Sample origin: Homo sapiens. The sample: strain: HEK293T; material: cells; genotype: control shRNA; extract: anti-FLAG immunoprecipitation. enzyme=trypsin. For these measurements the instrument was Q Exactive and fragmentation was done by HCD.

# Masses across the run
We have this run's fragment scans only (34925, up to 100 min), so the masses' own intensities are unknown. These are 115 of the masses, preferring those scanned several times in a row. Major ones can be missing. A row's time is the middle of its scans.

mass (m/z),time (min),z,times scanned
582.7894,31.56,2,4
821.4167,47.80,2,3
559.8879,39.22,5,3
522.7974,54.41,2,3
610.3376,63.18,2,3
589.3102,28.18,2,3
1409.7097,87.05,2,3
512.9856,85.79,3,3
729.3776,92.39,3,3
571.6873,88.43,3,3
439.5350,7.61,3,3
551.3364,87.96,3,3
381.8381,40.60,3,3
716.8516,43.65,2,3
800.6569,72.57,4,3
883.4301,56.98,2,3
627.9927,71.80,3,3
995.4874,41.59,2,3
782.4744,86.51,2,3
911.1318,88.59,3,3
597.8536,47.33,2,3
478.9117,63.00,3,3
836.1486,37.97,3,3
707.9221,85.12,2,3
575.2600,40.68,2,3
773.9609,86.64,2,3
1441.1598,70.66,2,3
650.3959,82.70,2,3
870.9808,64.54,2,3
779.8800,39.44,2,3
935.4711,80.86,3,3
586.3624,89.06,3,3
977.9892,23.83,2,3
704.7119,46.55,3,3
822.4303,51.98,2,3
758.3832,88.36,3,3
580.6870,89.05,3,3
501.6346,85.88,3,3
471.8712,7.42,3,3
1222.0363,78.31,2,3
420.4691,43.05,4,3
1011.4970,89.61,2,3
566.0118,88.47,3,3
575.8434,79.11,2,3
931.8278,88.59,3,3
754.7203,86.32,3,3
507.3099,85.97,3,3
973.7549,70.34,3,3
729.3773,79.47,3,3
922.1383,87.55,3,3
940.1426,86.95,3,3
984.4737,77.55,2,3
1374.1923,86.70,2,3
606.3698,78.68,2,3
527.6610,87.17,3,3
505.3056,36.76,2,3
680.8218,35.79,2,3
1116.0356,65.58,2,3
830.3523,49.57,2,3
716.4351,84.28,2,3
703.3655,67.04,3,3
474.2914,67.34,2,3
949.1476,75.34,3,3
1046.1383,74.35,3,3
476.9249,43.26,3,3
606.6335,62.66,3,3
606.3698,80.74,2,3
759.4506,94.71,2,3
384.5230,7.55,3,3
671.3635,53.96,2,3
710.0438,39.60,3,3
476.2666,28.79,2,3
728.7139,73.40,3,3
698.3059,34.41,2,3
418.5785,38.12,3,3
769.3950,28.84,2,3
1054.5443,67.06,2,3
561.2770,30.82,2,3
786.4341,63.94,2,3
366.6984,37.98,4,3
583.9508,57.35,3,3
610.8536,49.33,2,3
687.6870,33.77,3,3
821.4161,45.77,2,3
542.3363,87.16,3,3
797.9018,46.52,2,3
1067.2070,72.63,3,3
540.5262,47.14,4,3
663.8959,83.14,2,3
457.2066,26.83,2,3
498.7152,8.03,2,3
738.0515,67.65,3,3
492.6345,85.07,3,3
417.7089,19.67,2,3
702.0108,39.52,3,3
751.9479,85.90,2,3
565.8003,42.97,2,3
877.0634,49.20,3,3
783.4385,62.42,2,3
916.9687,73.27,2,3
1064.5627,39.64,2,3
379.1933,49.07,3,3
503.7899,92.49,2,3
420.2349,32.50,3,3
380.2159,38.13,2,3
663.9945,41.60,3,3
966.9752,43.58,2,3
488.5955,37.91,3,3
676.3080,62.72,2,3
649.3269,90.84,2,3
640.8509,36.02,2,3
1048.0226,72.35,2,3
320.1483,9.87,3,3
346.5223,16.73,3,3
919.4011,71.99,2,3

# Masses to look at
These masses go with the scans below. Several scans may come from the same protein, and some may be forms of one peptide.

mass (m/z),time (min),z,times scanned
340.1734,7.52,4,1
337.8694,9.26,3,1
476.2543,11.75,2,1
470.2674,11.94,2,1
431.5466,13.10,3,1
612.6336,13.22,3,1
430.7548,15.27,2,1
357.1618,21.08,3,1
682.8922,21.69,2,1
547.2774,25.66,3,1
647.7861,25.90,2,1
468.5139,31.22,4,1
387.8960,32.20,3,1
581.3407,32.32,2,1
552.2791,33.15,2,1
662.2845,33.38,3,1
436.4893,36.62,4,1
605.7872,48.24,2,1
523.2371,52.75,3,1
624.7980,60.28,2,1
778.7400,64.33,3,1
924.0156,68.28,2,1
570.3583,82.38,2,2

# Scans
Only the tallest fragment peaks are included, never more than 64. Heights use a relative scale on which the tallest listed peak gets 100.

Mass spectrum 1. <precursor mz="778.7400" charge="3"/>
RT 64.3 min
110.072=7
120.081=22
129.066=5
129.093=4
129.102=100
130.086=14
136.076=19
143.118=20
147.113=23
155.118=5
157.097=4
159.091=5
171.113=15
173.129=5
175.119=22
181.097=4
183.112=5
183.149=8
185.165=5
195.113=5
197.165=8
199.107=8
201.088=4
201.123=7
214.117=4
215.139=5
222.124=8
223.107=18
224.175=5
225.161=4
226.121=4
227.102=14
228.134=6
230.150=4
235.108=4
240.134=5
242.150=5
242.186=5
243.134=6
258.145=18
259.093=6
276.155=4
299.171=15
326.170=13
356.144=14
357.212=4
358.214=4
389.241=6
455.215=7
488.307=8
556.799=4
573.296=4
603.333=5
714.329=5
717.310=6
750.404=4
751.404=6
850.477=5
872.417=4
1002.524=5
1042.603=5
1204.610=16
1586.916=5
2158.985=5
Top hit: KLSEDSLTKQPEEVFDVLEK [90%]
Protein: Serine/threonine-protein kinase 3 (STK3, Q13188)
Annotation: Imm-F (120.081), y1-H2O+ (129.102), y1-NH3+ (130.086), y1+ (147.113), b2-H2O+ (224.175), b2-NH3+ (225.161), b2+ (242.186), y2-H2O+ (258.145), y2+ (276.155), int(PEE) (356.144), y3+ (389.241), int(PEEV) (455.215), y4+ (488.307), b10-H2O++ (556.799), y5+ (603.333), int(PEEVFD) (717.310), y6+ (750.404), y10+ (1204.610)

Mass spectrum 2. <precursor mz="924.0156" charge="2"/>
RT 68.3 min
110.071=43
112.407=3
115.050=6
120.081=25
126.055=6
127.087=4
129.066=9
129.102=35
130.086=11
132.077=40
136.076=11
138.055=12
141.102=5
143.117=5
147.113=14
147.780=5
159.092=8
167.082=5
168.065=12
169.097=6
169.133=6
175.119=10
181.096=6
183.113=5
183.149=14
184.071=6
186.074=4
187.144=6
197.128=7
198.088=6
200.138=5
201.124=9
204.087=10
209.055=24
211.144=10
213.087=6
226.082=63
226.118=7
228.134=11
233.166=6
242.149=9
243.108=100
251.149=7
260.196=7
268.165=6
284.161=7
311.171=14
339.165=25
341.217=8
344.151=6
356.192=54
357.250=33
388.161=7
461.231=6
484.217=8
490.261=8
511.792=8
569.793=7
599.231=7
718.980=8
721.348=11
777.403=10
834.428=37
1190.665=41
Top hit: NQLSTLPVHLC(cam)NLPLK [90%]
Protein: DISP complex protein LRCH3 (LRCH3, Q96II8)
Annotation: Imm-H (110.071), y1-H2O+ (129.102), y1-NH3+ (130.086), y1+ (147.113), int(PV-CO) (169.133), int(LS-H2O) (183.113), int(LP-CO) (183.149), int(PV) (197.128), int(NL-CO) (200.138), int(LS) (201.124), int(LP) (211.144), b2-NH3+ (226.082), int(NL) (228.134), int(QL) (242.149), b2+ (243.108), int(HL) (251.149), y2+ (260.196), b3-NH3+ (339.165), b3+ (356.192), y3+ (357.250), int(LC(cam)N) (388.161), int(PVHLC(cam)N) (721.348), y10+ (1190.665)

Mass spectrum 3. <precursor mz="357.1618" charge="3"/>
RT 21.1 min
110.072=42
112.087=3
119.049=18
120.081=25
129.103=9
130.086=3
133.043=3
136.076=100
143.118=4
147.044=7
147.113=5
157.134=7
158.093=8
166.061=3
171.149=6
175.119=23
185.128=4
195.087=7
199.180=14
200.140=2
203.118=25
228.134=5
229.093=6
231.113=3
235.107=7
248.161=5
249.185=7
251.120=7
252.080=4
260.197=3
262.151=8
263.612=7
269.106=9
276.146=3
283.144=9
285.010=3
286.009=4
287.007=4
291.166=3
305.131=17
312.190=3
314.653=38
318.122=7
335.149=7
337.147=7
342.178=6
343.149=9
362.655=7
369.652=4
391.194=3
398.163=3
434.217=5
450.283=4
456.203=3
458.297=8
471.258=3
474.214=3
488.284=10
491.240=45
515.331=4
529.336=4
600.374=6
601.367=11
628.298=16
Top hit: YFMHGVC(cam)R [99%]
Protein: E3 ubiquitin-protein ligase makorin-2 (MKRN2, Q9H000)
Annotation: Imm-H (110.072), Imm-R-NH3 (112.087), Imm-F (120.081), Imm-C(cam) (133.043), Imm-Y (136.076), y1-NH3+ (158.093), y1+ (175.119), int(HG) (195.087), int(MH) (269.106), a2+ (283.144), y5++ (314.653), y2-NH3+ (318.122), y2+ (335.149), y3+ (434.217), y4-NH3+ (474.214), y4+ (491.240), y5+ (628.298)

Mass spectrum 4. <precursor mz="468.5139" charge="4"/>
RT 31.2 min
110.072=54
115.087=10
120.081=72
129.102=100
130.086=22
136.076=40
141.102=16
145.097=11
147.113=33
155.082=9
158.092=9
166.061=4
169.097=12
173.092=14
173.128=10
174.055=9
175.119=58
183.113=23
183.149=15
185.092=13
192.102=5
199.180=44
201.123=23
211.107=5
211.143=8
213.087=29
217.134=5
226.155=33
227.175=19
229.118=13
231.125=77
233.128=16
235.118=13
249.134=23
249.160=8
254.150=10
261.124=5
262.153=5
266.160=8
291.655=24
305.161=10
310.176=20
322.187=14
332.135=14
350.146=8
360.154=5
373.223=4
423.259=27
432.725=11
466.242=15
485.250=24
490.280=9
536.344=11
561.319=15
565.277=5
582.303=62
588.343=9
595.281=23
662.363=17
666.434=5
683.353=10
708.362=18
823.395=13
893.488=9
Top hit: KHPDFPKKPLTPYFR [99%]
Protein: Nucleolar transcription factor 1 (UBTF, P17480)
Annotation: Imm-H (110.072), Imm-F (120.081), Imm-Y (136.076), y1-NH3+ (158.092), y1+ (175.119), b2-NH3+ (249.134), b2+ (266.160), y4++ (291.655), y2-NH3+ (305.161), y2+ (322.187), int(HPD) (350.146), int(PDF) (360.154), int(FPK) (373.223), y3+ (485.250), y4-NH3+ (565.277), y4+ (582.303), y5+ (683.353), y7+ (893.488)

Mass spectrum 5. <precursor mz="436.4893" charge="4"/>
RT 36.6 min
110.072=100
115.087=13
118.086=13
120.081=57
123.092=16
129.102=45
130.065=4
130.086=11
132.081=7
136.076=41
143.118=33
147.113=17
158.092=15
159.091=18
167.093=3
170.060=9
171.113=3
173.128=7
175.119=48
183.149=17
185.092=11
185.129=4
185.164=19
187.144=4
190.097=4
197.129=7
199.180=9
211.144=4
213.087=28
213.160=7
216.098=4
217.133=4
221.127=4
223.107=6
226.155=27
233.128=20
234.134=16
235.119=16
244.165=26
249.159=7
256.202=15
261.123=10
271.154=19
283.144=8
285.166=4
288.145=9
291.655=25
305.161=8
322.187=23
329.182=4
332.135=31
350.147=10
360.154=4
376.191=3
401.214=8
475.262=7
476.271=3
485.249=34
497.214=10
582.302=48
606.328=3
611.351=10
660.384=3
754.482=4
Compared with scan 4, the neutral mass is about 128.10 Da lighter. The peaks in common include scan 4's y1+, y2+, y3+, y4+ and y4++.
Top hit: HPDFPKKPLTPYFR [99%]
Protein: Nucleolar transcription factor 1 (UBTF, P17480)
Annotation: Imm-H (110.072), Imm-F (120.081), Imm-Y (136.076), y1-NH3+ (158.092), y1+ (175.119), int(PL-CO) (183.149), int(PD-CO) (185.092), int(PL) (211.144), int(PD) (213.087), int(PK) (226.155), int(PY-CO) (233.128), b2+ (235.119), int(PY) (261.123), y4-NH3++ (283.144), y4++ (291.655), y2-NH3+ (305.161), y2+ (322.187), b3-H2O+ (332.135), b3+ (350.147), int(PDF) (360.154), y3+ (485.249), b4+ (497.214), y4+ (582.302)

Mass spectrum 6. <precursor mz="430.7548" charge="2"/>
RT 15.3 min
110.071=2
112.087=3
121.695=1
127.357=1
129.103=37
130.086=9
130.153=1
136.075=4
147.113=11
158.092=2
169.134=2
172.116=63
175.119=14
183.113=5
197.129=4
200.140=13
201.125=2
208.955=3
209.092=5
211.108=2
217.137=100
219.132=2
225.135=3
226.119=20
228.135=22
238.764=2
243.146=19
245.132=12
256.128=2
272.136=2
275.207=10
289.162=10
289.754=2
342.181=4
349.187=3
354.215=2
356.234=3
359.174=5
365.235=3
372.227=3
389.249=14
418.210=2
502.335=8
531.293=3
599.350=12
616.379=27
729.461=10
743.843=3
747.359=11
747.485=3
Top hit: MLNINKK [99%]
Protein: Nucleolar transcription factor 1 (UBTF, P17480)
Annotation: y1-H2O+ (129.103), y1-NH3+ (130.086), y1+ (147.113), int(LN-CO) (200.140), a2+ (217.137), int(LN) (228.135), int(NK) (243.146), b2+ (245.132), y2+ (275.207), b6-NH3++ (349.187), b3+ (359.174), y6++ (365.235), y3-NH3+ (372.227), y3+ (389.249), y4+ (502.335), y5-NH3+ (599.350), y5+ (616.379), y6+ (729.461)

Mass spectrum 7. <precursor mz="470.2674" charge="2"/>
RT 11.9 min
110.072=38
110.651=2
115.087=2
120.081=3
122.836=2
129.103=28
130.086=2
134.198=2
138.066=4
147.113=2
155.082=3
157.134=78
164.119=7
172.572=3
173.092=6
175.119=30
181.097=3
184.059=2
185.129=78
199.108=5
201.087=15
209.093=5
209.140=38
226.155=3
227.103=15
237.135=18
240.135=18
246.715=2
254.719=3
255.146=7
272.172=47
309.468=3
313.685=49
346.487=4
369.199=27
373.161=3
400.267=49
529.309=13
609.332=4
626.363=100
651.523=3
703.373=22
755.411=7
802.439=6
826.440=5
Top hit: LAEPEKPR [99%]
Protein: E3 ubiquitin-protein ligase makorin-2 (MKRN2, Q9H000)
Annotation: a2+ (157.134), int(AE-CO) (173.092), y1+ (175.119), b2+ (185.129), int(EP-CO) (199.108), int(AE) (201.087), int(EP-H2O) (209.093), int(KP) (226.155), int(EP) (227.103), y2-NH3+ (255.146), y2+ (272.172), y5++ (313.685), y6-H2O++ (369.199), y3+ (400.267), y4+ (529.309), y5-NH3+ (609.332), y5+ (626.363), y6+ (755.411), y7+ (826.440)

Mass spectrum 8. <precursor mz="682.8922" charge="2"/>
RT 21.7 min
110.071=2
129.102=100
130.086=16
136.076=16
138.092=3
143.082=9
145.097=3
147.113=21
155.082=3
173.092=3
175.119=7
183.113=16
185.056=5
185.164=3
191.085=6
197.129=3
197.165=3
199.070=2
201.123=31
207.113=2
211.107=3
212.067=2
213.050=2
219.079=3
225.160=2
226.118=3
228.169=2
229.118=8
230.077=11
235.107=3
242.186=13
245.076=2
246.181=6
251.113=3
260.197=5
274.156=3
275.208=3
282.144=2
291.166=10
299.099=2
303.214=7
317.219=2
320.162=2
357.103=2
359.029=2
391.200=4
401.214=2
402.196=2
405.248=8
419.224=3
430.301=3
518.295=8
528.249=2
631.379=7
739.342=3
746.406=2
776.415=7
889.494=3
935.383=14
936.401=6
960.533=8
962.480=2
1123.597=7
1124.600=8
Top hit: LKYALTGDEVKK [99%]
Protein: Small ribosomal subunit protein eS4, X isoform (RPS4X, P62701) (or a close relative)
Annotation: y1-H2O+ (129.102), y1-NH3+ (130.086), Imm-Y (136.076), y1+ (147.113), b2-NH3+ (225.160), b2+ (242.186), y2+ (275.208), b3+ (405.248), y7+ (776.415), y8+ (889.494), y9+ (960.533), y10+ (1123.597), y10+ M+1 (1124.600)

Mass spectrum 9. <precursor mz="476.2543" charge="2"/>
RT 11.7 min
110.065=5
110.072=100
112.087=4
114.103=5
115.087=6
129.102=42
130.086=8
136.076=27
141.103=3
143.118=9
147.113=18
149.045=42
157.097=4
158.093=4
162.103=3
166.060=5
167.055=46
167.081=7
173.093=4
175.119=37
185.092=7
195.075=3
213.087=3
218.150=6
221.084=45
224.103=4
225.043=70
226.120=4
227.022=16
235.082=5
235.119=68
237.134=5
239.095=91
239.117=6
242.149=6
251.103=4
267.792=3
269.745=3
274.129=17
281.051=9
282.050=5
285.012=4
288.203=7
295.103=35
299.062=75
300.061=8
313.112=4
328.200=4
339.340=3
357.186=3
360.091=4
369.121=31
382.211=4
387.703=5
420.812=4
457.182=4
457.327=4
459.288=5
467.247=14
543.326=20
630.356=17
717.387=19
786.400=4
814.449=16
Top hit: HPSSPSALR [99%]
Protein: Vinexin (SORBS3, O60504)
Annotation: Imm-H (110.072), Imm-R-NH3 (112.087), y1-NH3+ (158.093), y1+ (175.119), b2+ (235.119), y2+ (288.203), precursor-H2O++ (467.247), y5+ (543.326), y6+ (630.356), y7+ (717.387), y8+ (814.449)

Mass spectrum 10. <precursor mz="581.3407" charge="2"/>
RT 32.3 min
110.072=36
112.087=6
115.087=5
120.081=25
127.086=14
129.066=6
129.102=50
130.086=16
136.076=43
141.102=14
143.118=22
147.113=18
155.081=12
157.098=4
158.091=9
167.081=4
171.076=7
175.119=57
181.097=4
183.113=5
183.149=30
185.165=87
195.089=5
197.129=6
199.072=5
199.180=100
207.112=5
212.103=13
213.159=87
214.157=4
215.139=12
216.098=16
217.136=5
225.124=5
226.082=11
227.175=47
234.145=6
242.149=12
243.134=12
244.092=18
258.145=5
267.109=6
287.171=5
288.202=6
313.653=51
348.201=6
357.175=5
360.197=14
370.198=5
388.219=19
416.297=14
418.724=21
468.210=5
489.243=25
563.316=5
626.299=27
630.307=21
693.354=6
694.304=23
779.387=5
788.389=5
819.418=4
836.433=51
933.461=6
Top hit: VLIPIHEANR [99%]
Protein: Dedicator of cytokinesis protein 7 (DOCK7, Q96N67)
Annotation: Imm-H (110.072), Imm-R-NH3 (112.087), y1-NH3+ (158.091), y1+ (175.119), a2+ (185.165), int(LI-CO) (199.180), b2+ (213.159), int(LI) (227.175), int(HE) (267.109), y5++ (313.653), int(PIH) (348.201), y3+ (360.197), y6++ (370.198), y7++ (418.724), y4+ (489.243), y5+ (626.299), y7-NH3+ (819.418), y7+ (836.433)

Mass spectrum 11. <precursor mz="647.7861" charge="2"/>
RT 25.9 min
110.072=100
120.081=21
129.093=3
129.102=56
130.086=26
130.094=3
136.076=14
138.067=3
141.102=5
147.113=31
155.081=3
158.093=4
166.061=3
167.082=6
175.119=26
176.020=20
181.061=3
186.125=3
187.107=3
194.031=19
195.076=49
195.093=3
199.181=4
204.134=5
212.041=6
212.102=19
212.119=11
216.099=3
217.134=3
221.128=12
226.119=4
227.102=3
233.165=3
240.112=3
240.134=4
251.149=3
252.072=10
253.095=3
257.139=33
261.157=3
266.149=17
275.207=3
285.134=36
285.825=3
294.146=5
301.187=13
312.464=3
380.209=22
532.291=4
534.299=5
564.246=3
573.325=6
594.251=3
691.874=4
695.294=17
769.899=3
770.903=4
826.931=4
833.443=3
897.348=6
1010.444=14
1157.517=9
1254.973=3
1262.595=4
Top hit: HFLSDTGMAC(cam)R [99%]
Protein: 5'-nucleotidase domain-containing protein 1 (NT5DC1, Q5TFE4)
Annotation: Imm-H (110.072), Imm-F (120.081), y1-NH3+ (158.093), y1+ (175.119), a2+ (257.139), b2+ (285.134), b3-H2O+ (380.209), y5+ (594.251), y6+ (695.294), y8+ (897.348), y9+ (1010.444), y10+ (1157.517)

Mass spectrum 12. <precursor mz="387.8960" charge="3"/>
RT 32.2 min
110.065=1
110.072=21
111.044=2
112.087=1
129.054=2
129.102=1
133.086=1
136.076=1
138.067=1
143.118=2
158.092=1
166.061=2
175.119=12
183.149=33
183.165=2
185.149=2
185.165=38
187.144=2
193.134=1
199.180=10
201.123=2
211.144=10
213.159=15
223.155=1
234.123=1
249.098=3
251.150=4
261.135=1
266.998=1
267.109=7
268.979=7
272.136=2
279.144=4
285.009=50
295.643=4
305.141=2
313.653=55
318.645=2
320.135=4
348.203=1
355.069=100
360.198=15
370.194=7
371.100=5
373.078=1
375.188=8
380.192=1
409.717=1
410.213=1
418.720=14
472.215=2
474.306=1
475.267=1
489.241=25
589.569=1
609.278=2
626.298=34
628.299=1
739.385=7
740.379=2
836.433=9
The same neutral mass as scan 10, at another charge and at about the same time. Shared peaks include scan 10's y1+, y3+, y4+, y5+, y5++, y6++, y7+ and y7++.
Top hit: VLIPIHEANR [99%]
Protein: Dedicator of cytokinesis protein 7 (DOCK7, Q96N67)
Annotation: Imm-H (110.072), Imm-R-NH3 (112.087), y1-NH3+ (158.092), y1+ (175.119), int(IP-CO) (183.149), a2+ (185.165), int(IP) (211.144), b2+ (213.159), int(IH-CO) (223.155), int(HE-H2O) (249.098), int(IH) (251.150), int(HE) (267.109), y2-NH3+ (272.136), y5-NH3++ (305.141), y5++ (313.653), int(PIH) (348.203), y3+ (360.198), y6++ (370.194), int(IHE) (380.192), y7-H2O++ (409.717), y7-NH3++ (410.213), y7++ (418.720), y4-NH3+ (472.215), y8++ (475.267), y4+ (489.241), y5-NH3+ (609.278), y5+ (626.298), y6+ (739.385), y7+ (836.433)

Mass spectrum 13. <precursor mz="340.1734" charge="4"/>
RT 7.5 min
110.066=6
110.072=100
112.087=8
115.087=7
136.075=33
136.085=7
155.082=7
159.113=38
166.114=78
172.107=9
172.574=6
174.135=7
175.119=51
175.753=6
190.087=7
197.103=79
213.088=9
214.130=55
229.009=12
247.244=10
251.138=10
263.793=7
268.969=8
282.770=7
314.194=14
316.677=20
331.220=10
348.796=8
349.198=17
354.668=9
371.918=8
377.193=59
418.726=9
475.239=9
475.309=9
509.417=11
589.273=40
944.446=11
Top hit: GRYPDHSVDRR [99%]
Protein: Scaffold attachment factor B1 (SAFB, Q15424)
Annotation: Imm-H (110.072), Imm-R-NH3 (112.087), Imm-Y (136.075), y2++ (166.114), y1+ (175.119), b2-NH3+ (197.103), int(PD) (213.088), b2+ (214.130), y2-NH3+ (314.194), y5++ (316.677), y2+ (331.220), a3+ (349.198), b6-H2O++ (354.668), b3+ (377.193), b5+ (589.273)

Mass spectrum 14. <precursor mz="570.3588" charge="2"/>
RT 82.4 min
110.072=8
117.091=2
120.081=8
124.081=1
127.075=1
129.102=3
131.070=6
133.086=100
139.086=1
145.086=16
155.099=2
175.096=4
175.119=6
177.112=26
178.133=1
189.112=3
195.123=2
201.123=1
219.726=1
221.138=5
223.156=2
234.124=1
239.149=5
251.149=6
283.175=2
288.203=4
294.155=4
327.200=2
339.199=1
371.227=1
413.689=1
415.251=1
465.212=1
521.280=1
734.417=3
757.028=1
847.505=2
Top hit: no peptide assigned

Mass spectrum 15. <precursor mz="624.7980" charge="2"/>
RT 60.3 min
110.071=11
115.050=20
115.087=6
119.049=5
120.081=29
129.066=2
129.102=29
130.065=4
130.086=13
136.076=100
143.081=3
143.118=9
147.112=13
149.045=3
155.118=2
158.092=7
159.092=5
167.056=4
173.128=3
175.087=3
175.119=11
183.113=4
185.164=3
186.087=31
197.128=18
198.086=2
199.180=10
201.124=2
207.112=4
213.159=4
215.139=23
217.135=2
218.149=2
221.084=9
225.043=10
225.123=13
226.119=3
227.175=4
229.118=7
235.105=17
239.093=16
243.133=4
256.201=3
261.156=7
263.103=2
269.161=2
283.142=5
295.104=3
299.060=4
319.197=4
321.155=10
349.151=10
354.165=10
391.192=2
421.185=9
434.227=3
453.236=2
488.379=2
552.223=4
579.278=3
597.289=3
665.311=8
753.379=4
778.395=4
Top hit: (carb)-AAYFGVYDTAK [90%]
Protein: ADP/ATP translocase 1 (SLC25A4, P12235) (or a close relative)
Annotation: b1+ (115.050), Imm-F (120.081), y1-H2O+ (129.102), y1-NH3+ (130.086), Imm-Y (136.076), y1+ (147.112), a2+ (158.092), b2+ (186.087), y2-NH3+ (201.124), y2+ (218.149), y3+ (319.197), a3+ (321.155), b3+ (349.151), y4+ (434.227), y5-H2O+ (579.278), y5+ (597.289), y7+ (753.379)

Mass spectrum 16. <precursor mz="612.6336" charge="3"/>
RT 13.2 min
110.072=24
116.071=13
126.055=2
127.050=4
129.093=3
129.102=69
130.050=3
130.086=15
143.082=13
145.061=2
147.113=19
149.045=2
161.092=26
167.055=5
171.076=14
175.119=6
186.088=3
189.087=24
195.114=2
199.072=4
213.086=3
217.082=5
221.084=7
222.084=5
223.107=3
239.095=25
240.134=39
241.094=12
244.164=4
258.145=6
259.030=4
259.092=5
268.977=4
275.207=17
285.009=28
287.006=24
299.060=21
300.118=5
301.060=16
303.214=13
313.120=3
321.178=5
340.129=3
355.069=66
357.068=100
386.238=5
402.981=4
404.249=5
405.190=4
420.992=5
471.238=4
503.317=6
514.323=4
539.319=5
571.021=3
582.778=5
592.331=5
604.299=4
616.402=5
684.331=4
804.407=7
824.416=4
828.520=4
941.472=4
Top hit: TSEEEKNGSEELVEKK [90%]
Protein: Integrin-linked kinase-associated serine/threonine phosphatase 2C (ILKAP, Q9H0C8)
Annotation: y1-H2O+ (129.102), y1-NH3+ (130.086), y1+ (147.113), a2+ (161.092), b2-H2O+ (171.076), b2+ (189.087), y2+ (275.207), b3-H2O+ (300.118), y3-H2O+ (386.238), y3+ (404.249), y4+ (503.317), y5+ (616.402)

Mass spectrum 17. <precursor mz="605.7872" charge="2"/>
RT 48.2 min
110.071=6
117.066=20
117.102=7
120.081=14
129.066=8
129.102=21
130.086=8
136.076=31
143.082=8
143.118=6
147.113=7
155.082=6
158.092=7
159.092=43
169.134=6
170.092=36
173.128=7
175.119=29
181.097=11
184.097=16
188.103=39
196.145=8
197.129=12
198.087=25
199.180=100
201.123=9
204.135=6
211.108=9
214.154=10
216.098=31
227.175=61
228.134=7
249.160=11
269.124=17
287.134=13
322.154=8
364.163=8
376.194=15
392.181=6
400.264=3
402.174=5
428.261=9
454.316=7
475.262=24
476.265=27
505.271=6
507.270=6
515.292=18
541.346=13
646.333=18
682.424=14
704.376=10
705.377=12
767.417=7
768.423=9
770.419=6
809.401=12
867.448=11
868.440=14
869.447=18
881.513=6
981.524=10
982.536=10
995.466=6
Top hit: (cam)-SAWYMGPVSR [70%]
Protein: Crk-like protein (CRKL, P46109), if the peptide is right
Annotation: a1+ (117.066), Imm-Y (136.076), y1-NH3+ (158.092), Imm-W (159.092), y1+ (175.119), a2+ (188.103), b2-H2O+ (198.087), b2+ (216.098), b3+ (402.174), y5+ (515.292), y6+ (646.333), y7+ (809.401), y8+ (995.466)

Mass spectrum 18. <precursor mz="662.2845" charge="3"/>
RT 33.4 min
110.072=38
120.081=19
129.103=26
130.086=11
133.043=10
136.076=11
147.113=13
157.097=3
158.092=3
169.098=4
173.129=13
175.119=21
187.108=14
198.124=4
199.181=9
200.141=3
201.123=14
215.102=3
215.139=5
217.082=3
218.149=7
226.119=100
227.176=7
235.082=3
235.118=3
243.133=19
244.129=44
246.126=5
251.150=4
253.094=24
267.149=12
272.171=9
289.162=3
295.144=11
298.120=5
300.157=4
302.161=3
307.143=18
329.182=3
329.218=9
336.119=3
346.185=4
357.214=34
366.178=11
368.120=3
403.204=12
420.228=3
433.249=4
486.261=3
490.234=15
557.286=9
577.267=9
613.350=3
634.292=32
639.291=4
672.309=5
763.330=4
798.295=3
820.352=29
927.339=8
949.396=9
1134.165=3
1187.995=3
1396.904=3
Top hit: VDDHDSEEIC(cam)LDHLC(cam)K [99%]
Protein: Zinc finger CCCH-type antiviral protein 1 (ZC3HAV1, Q7Z2W4)
Annotation: Imm-H (110.072), y1-H2O+ (129.103), y1-NH3+ (130.086), Imm-C(cam) (133.043), y1+ (147.113), a2+ (187.108), b2+ (215.102), y2+ (307.143), y3-NH3+ (403.204), y3+ (420.228), y4+ (557.286), y5+ (672.309), b7+ (798.295), b8+ (927.339)

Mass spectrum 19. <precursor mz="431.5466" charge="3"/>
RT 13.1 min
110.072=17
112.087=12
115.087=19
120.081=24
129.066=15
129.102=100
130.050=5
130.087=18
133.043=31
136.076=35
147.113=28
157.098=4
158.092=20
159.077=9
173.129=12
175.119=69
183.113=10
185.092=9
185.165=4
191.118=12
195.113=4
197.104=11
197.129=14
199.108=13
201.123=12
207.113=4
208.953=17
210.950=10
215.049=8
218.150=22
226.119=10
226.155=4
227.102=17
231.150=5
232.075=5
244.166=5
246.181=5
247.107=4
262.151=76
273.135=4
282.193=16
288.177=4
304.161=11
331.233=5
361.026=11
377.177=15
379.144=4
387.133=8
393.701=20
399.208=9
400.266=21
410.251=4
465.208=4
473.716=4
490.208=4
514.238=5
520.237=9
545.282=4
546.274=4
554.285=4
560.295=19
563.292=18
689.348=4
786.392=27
Top hit: KFAC(cam)PEC(cam)PKR [99%]
Protein: Transcription factor Sp1 (SP1, P08047)
Annotation: Imm-R-NH3 (112.087), Imm-F (120.081), Imm-C(cam) (133.043), y1-NH3+ (158.092), y1+ (175.119), int(FAC(cam)) (379.144), int(C(cam)PE) (387.133), y6++ (393.701), y3+ (400.266), y7-NH3++ (465.208), y7++ (473.716), b4-NH3+ (490.208), y4+ (560.295), y5+ (689.348), y6+ (786.392)

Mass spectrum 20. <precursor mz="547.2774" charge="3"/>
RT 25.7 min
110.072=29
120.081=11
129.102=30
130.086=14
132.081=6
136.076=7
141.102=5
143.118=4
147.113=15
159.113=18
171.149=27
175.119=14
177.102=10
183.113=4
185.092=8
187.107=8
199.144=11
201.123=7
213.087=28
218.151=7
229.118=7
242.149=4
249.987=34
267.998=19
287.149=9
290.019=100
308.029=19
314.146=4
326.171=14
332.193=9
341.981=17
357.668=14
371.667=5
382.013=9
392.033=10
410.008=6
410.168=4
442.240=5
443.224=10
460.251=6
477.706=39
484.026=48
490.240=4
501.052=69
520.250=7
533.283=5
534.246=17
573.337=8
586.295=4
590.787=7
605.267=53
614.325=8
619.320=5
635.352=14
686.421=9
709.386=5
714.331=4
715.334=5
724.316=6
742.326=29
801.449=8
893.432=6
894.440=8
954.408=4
Top hit: (cam)-FREDHPDLIQNAK [30%]; or FRE(cam)DHPDLIQNAK [25%]; or FRED(cam)HPDLIQNAK [15%]
Positional isomers that this scan does not fully resolve.
Protein: Nucleolar transcription factor 1 (UBTF, P17480), if the peptide is right
Annotation under the best match: Imm-H (110.072), Imm-F (120.081), y1-H2O+ (129.102), y1-NH3+ (130.086), y1+ (147.113), a1+ (177.102), y2-NH3+ (201.123), y2+ (218.151), int(QNA) (314.146), int(PDL) (326.171), y3+ (332.193), b5++ (371.667), y4-H2O+ (442.240), y4-NH3+ (443.224), y4+ (460.251), b7++ (477.706), b3+ (490.240), b8++ (534.246), y5+ (573.337), b9++ (590.787), b4+ (605.267), y6+ (686.421), a5+ (714.331), b5-H2O+ (724.316), b5+ (742.326), y7+ (801.449), b7+ (954.408)

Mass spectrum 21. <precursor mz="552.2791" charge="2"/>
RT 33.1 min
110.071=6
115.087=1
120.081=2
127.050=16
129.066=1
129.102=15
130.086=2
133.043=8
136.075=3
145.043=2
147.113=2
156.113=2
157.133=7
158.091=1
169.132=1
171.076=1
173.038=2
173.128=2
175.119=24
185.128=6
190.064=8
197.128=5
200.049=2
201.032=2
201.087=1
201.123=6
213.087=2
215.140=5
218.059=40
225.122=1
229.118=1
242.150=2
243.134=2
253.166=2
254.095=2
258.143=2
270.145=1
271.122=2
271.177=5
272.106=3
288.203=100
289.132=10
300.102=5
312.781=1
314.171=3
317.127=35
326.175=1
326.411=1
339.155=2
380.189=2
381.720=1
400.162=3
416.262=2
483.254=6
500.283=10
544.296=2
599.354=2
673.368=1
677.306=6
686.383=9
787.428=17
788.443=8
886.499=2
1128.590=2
Top hit: C(cam)GVTSVPDIR [99%]
Protein: Integrin-linked kinase-associated serine/threonine phosphatase 2C (ILKAP, Q9H0C8)
Annotation: a1+ (133.043), y1-NH3+ (158.091), int(VP-CO) (169.132), int(VT-CO) (173.128), y1+ (175.119), a2+ (190.064), int(VP) (197.128), b2-H2O+ (200.049), int(VT) (201.123), int(PD) (213.087), b2+ (218.059), int(DI) (229.118), int(GVT) (258.143), y2-NH3+ (271.177), y2+ (288.203), a3+ (289.132), b3+ (317.127), b4-H2O+ (400.162), y4-NH3+ (483.254), y4+ (500.283), y5+ (599.354), y6+ (686.383), y7+ (787.428), y8+ (886.499)

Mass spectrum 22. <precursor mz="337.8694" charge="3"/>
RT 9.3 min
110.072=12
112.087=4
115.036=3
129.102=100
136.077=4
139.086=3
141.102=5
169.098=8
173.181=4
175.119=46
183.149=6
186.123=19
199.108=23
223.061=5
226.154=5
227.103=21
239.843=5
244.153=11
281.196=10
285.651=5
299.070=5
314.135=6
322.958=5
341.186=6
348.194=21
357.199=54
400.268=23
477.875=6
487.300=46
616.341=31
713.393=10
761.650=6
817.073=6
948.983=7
Top hit: GKLPESPKR [99%]
Protein: Nucleolar transcription factor 1 (UBTF, P17480)
Annotation: Imm-R-NH3 (112.087), b3-H2O++ (141.102), b2-NH3+ (169.098), y1+ (175.119), b2+ (186.123), int(PE-CO) (199.108), int(PK) (226.154), int(PE) (227.103), y4++ (244.153), b3-H2O+ (281.196), int(PES) (314.135), y6-H2O++ (348.194), y6++ (357.199), y3+ (400.268), y4+ (487.300), y5+ (616.341), y6+ (713.393)

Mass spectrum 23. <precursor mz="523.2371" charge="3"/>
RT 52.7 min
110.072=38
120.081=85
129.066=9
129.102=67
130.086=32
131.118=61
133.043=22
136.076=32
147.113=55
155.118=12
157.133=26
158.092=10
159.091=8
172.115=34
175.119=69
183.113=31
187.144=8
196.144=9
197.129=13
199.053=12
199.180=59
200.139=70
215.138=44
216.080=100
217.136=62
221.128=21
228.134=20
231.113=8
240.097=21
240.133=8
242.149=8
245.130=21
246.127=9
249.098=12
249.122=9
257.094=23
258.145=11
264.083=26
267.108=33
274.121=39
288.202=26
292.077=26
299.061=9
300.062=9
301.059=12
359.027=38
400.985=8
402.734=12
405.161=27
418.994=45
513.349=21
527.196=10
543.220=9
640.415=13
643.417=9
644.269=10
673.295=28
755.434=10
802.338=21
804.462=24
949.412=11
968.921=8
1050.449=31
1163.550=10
Top hit: IC(cam)MLTFEHEMEK [99%]
Protein: E3 ubiquitin-protein ligase makorin-2 (MKRN2, Q9H000)
Annotation: Imm-H (110.072), Imm-F (120.081), y1-H2O+ (129.102), y1-NH3+ (130.086), Imm-C(cam) (133.043), y1+ (147.113), a2+ (246.127), y2-H2O+ (258.145), b2+ (274.121), b3+ (405.161), int(FEHE) (543.220), y5+ (673.295), y6+ (802.338), y7+ (949.412), y8+ (1050.449), y9+ (1163.550)

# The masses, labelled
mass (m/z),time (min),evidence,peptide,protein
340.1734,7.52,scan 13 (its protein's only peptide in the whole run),GRYPDHSVDRR,SAFB (rests on one peptide)
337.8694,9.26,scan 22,GKLPESPKR,UBTF
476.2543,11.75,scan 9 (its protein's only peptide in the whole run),HPSSPSALR,SORBS3 (rests on one peptide)
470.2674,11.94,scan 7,LAEPEKPR,MKRN2
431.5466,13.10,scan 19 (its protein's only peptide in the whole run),KFAC(cam)PEC(cam)PKR,SP1 (rests on one peptide)
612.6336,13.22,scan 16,TSEEEKNGSEELVEKK,ILKAP
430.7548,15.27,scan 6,MLNINKK,UBTF
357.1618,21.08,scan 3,YFMHGVC(cam)R,MKRN2
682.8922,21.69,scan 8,LKYALTGDEVKK,RPS4X (or a close relative)
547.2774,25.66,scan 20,(cam)-FREDHPDLIQNAK (only a guess),"UBTF, if the peptide is right"
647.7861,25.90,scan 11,HFLSDTGMAC(cam)R,NT5DC1
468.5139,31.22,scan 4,KHPDFPKKPLTPYFR,UBTF
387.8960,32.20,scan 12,VLIPIHEANR,DOCK7
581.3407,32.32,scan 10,VLIPIHEANR,DOCK7
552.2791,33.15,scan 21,C(cam)GVTSVPDIR,ILKAP
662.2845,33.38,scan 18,VDDHDSEEIC(cam)LDHLC(cam)K,ZC3HAV1
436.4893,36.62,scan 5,HPDFPKKPLTPYFR,UBTF
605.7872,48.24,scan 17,(cam)-SAWYMGPVSR (uncertain),"CRKL, if the peptide is right"
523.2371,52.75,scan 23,IC(cam)MLTFEHEMEK,MKRN2
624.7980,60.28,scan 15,(carb)-AAYFGVYDTAK,SLC25A4 (or a close relative)
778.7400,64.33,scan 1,KLSEDSLTKQPEEVFDVLEK,STK3
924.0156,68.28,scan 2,NQLSTLPVHLC(cam)NLPLK,LRCH3
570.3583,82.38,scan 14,not assigned,-

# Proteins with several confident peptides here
- Scans 3, 7 and 23: 3 peptides of E3 ubiquitin-protein ligase makorin-2 (MKRN2, Q9H000). These scans cover residues 10-17, 215-226 and 354-361 of its 416 residues.
- Scans 4, 5, 6 and 22: 4 peptides of Nucleolar transcription factor 1 (UBTF, P17480). These scans cover residues 107-121, 379-385 and 479-487 of its 764 residues. Scan 20 may belong here too.
- Scans 16 and 21: 2 peptides of Integrin-linked kinase-associated serine/threonine phosphatase 2C (ILKAP, Q9H0C8). These scans cover residues 81-96 and 301-310 of its 392 residues.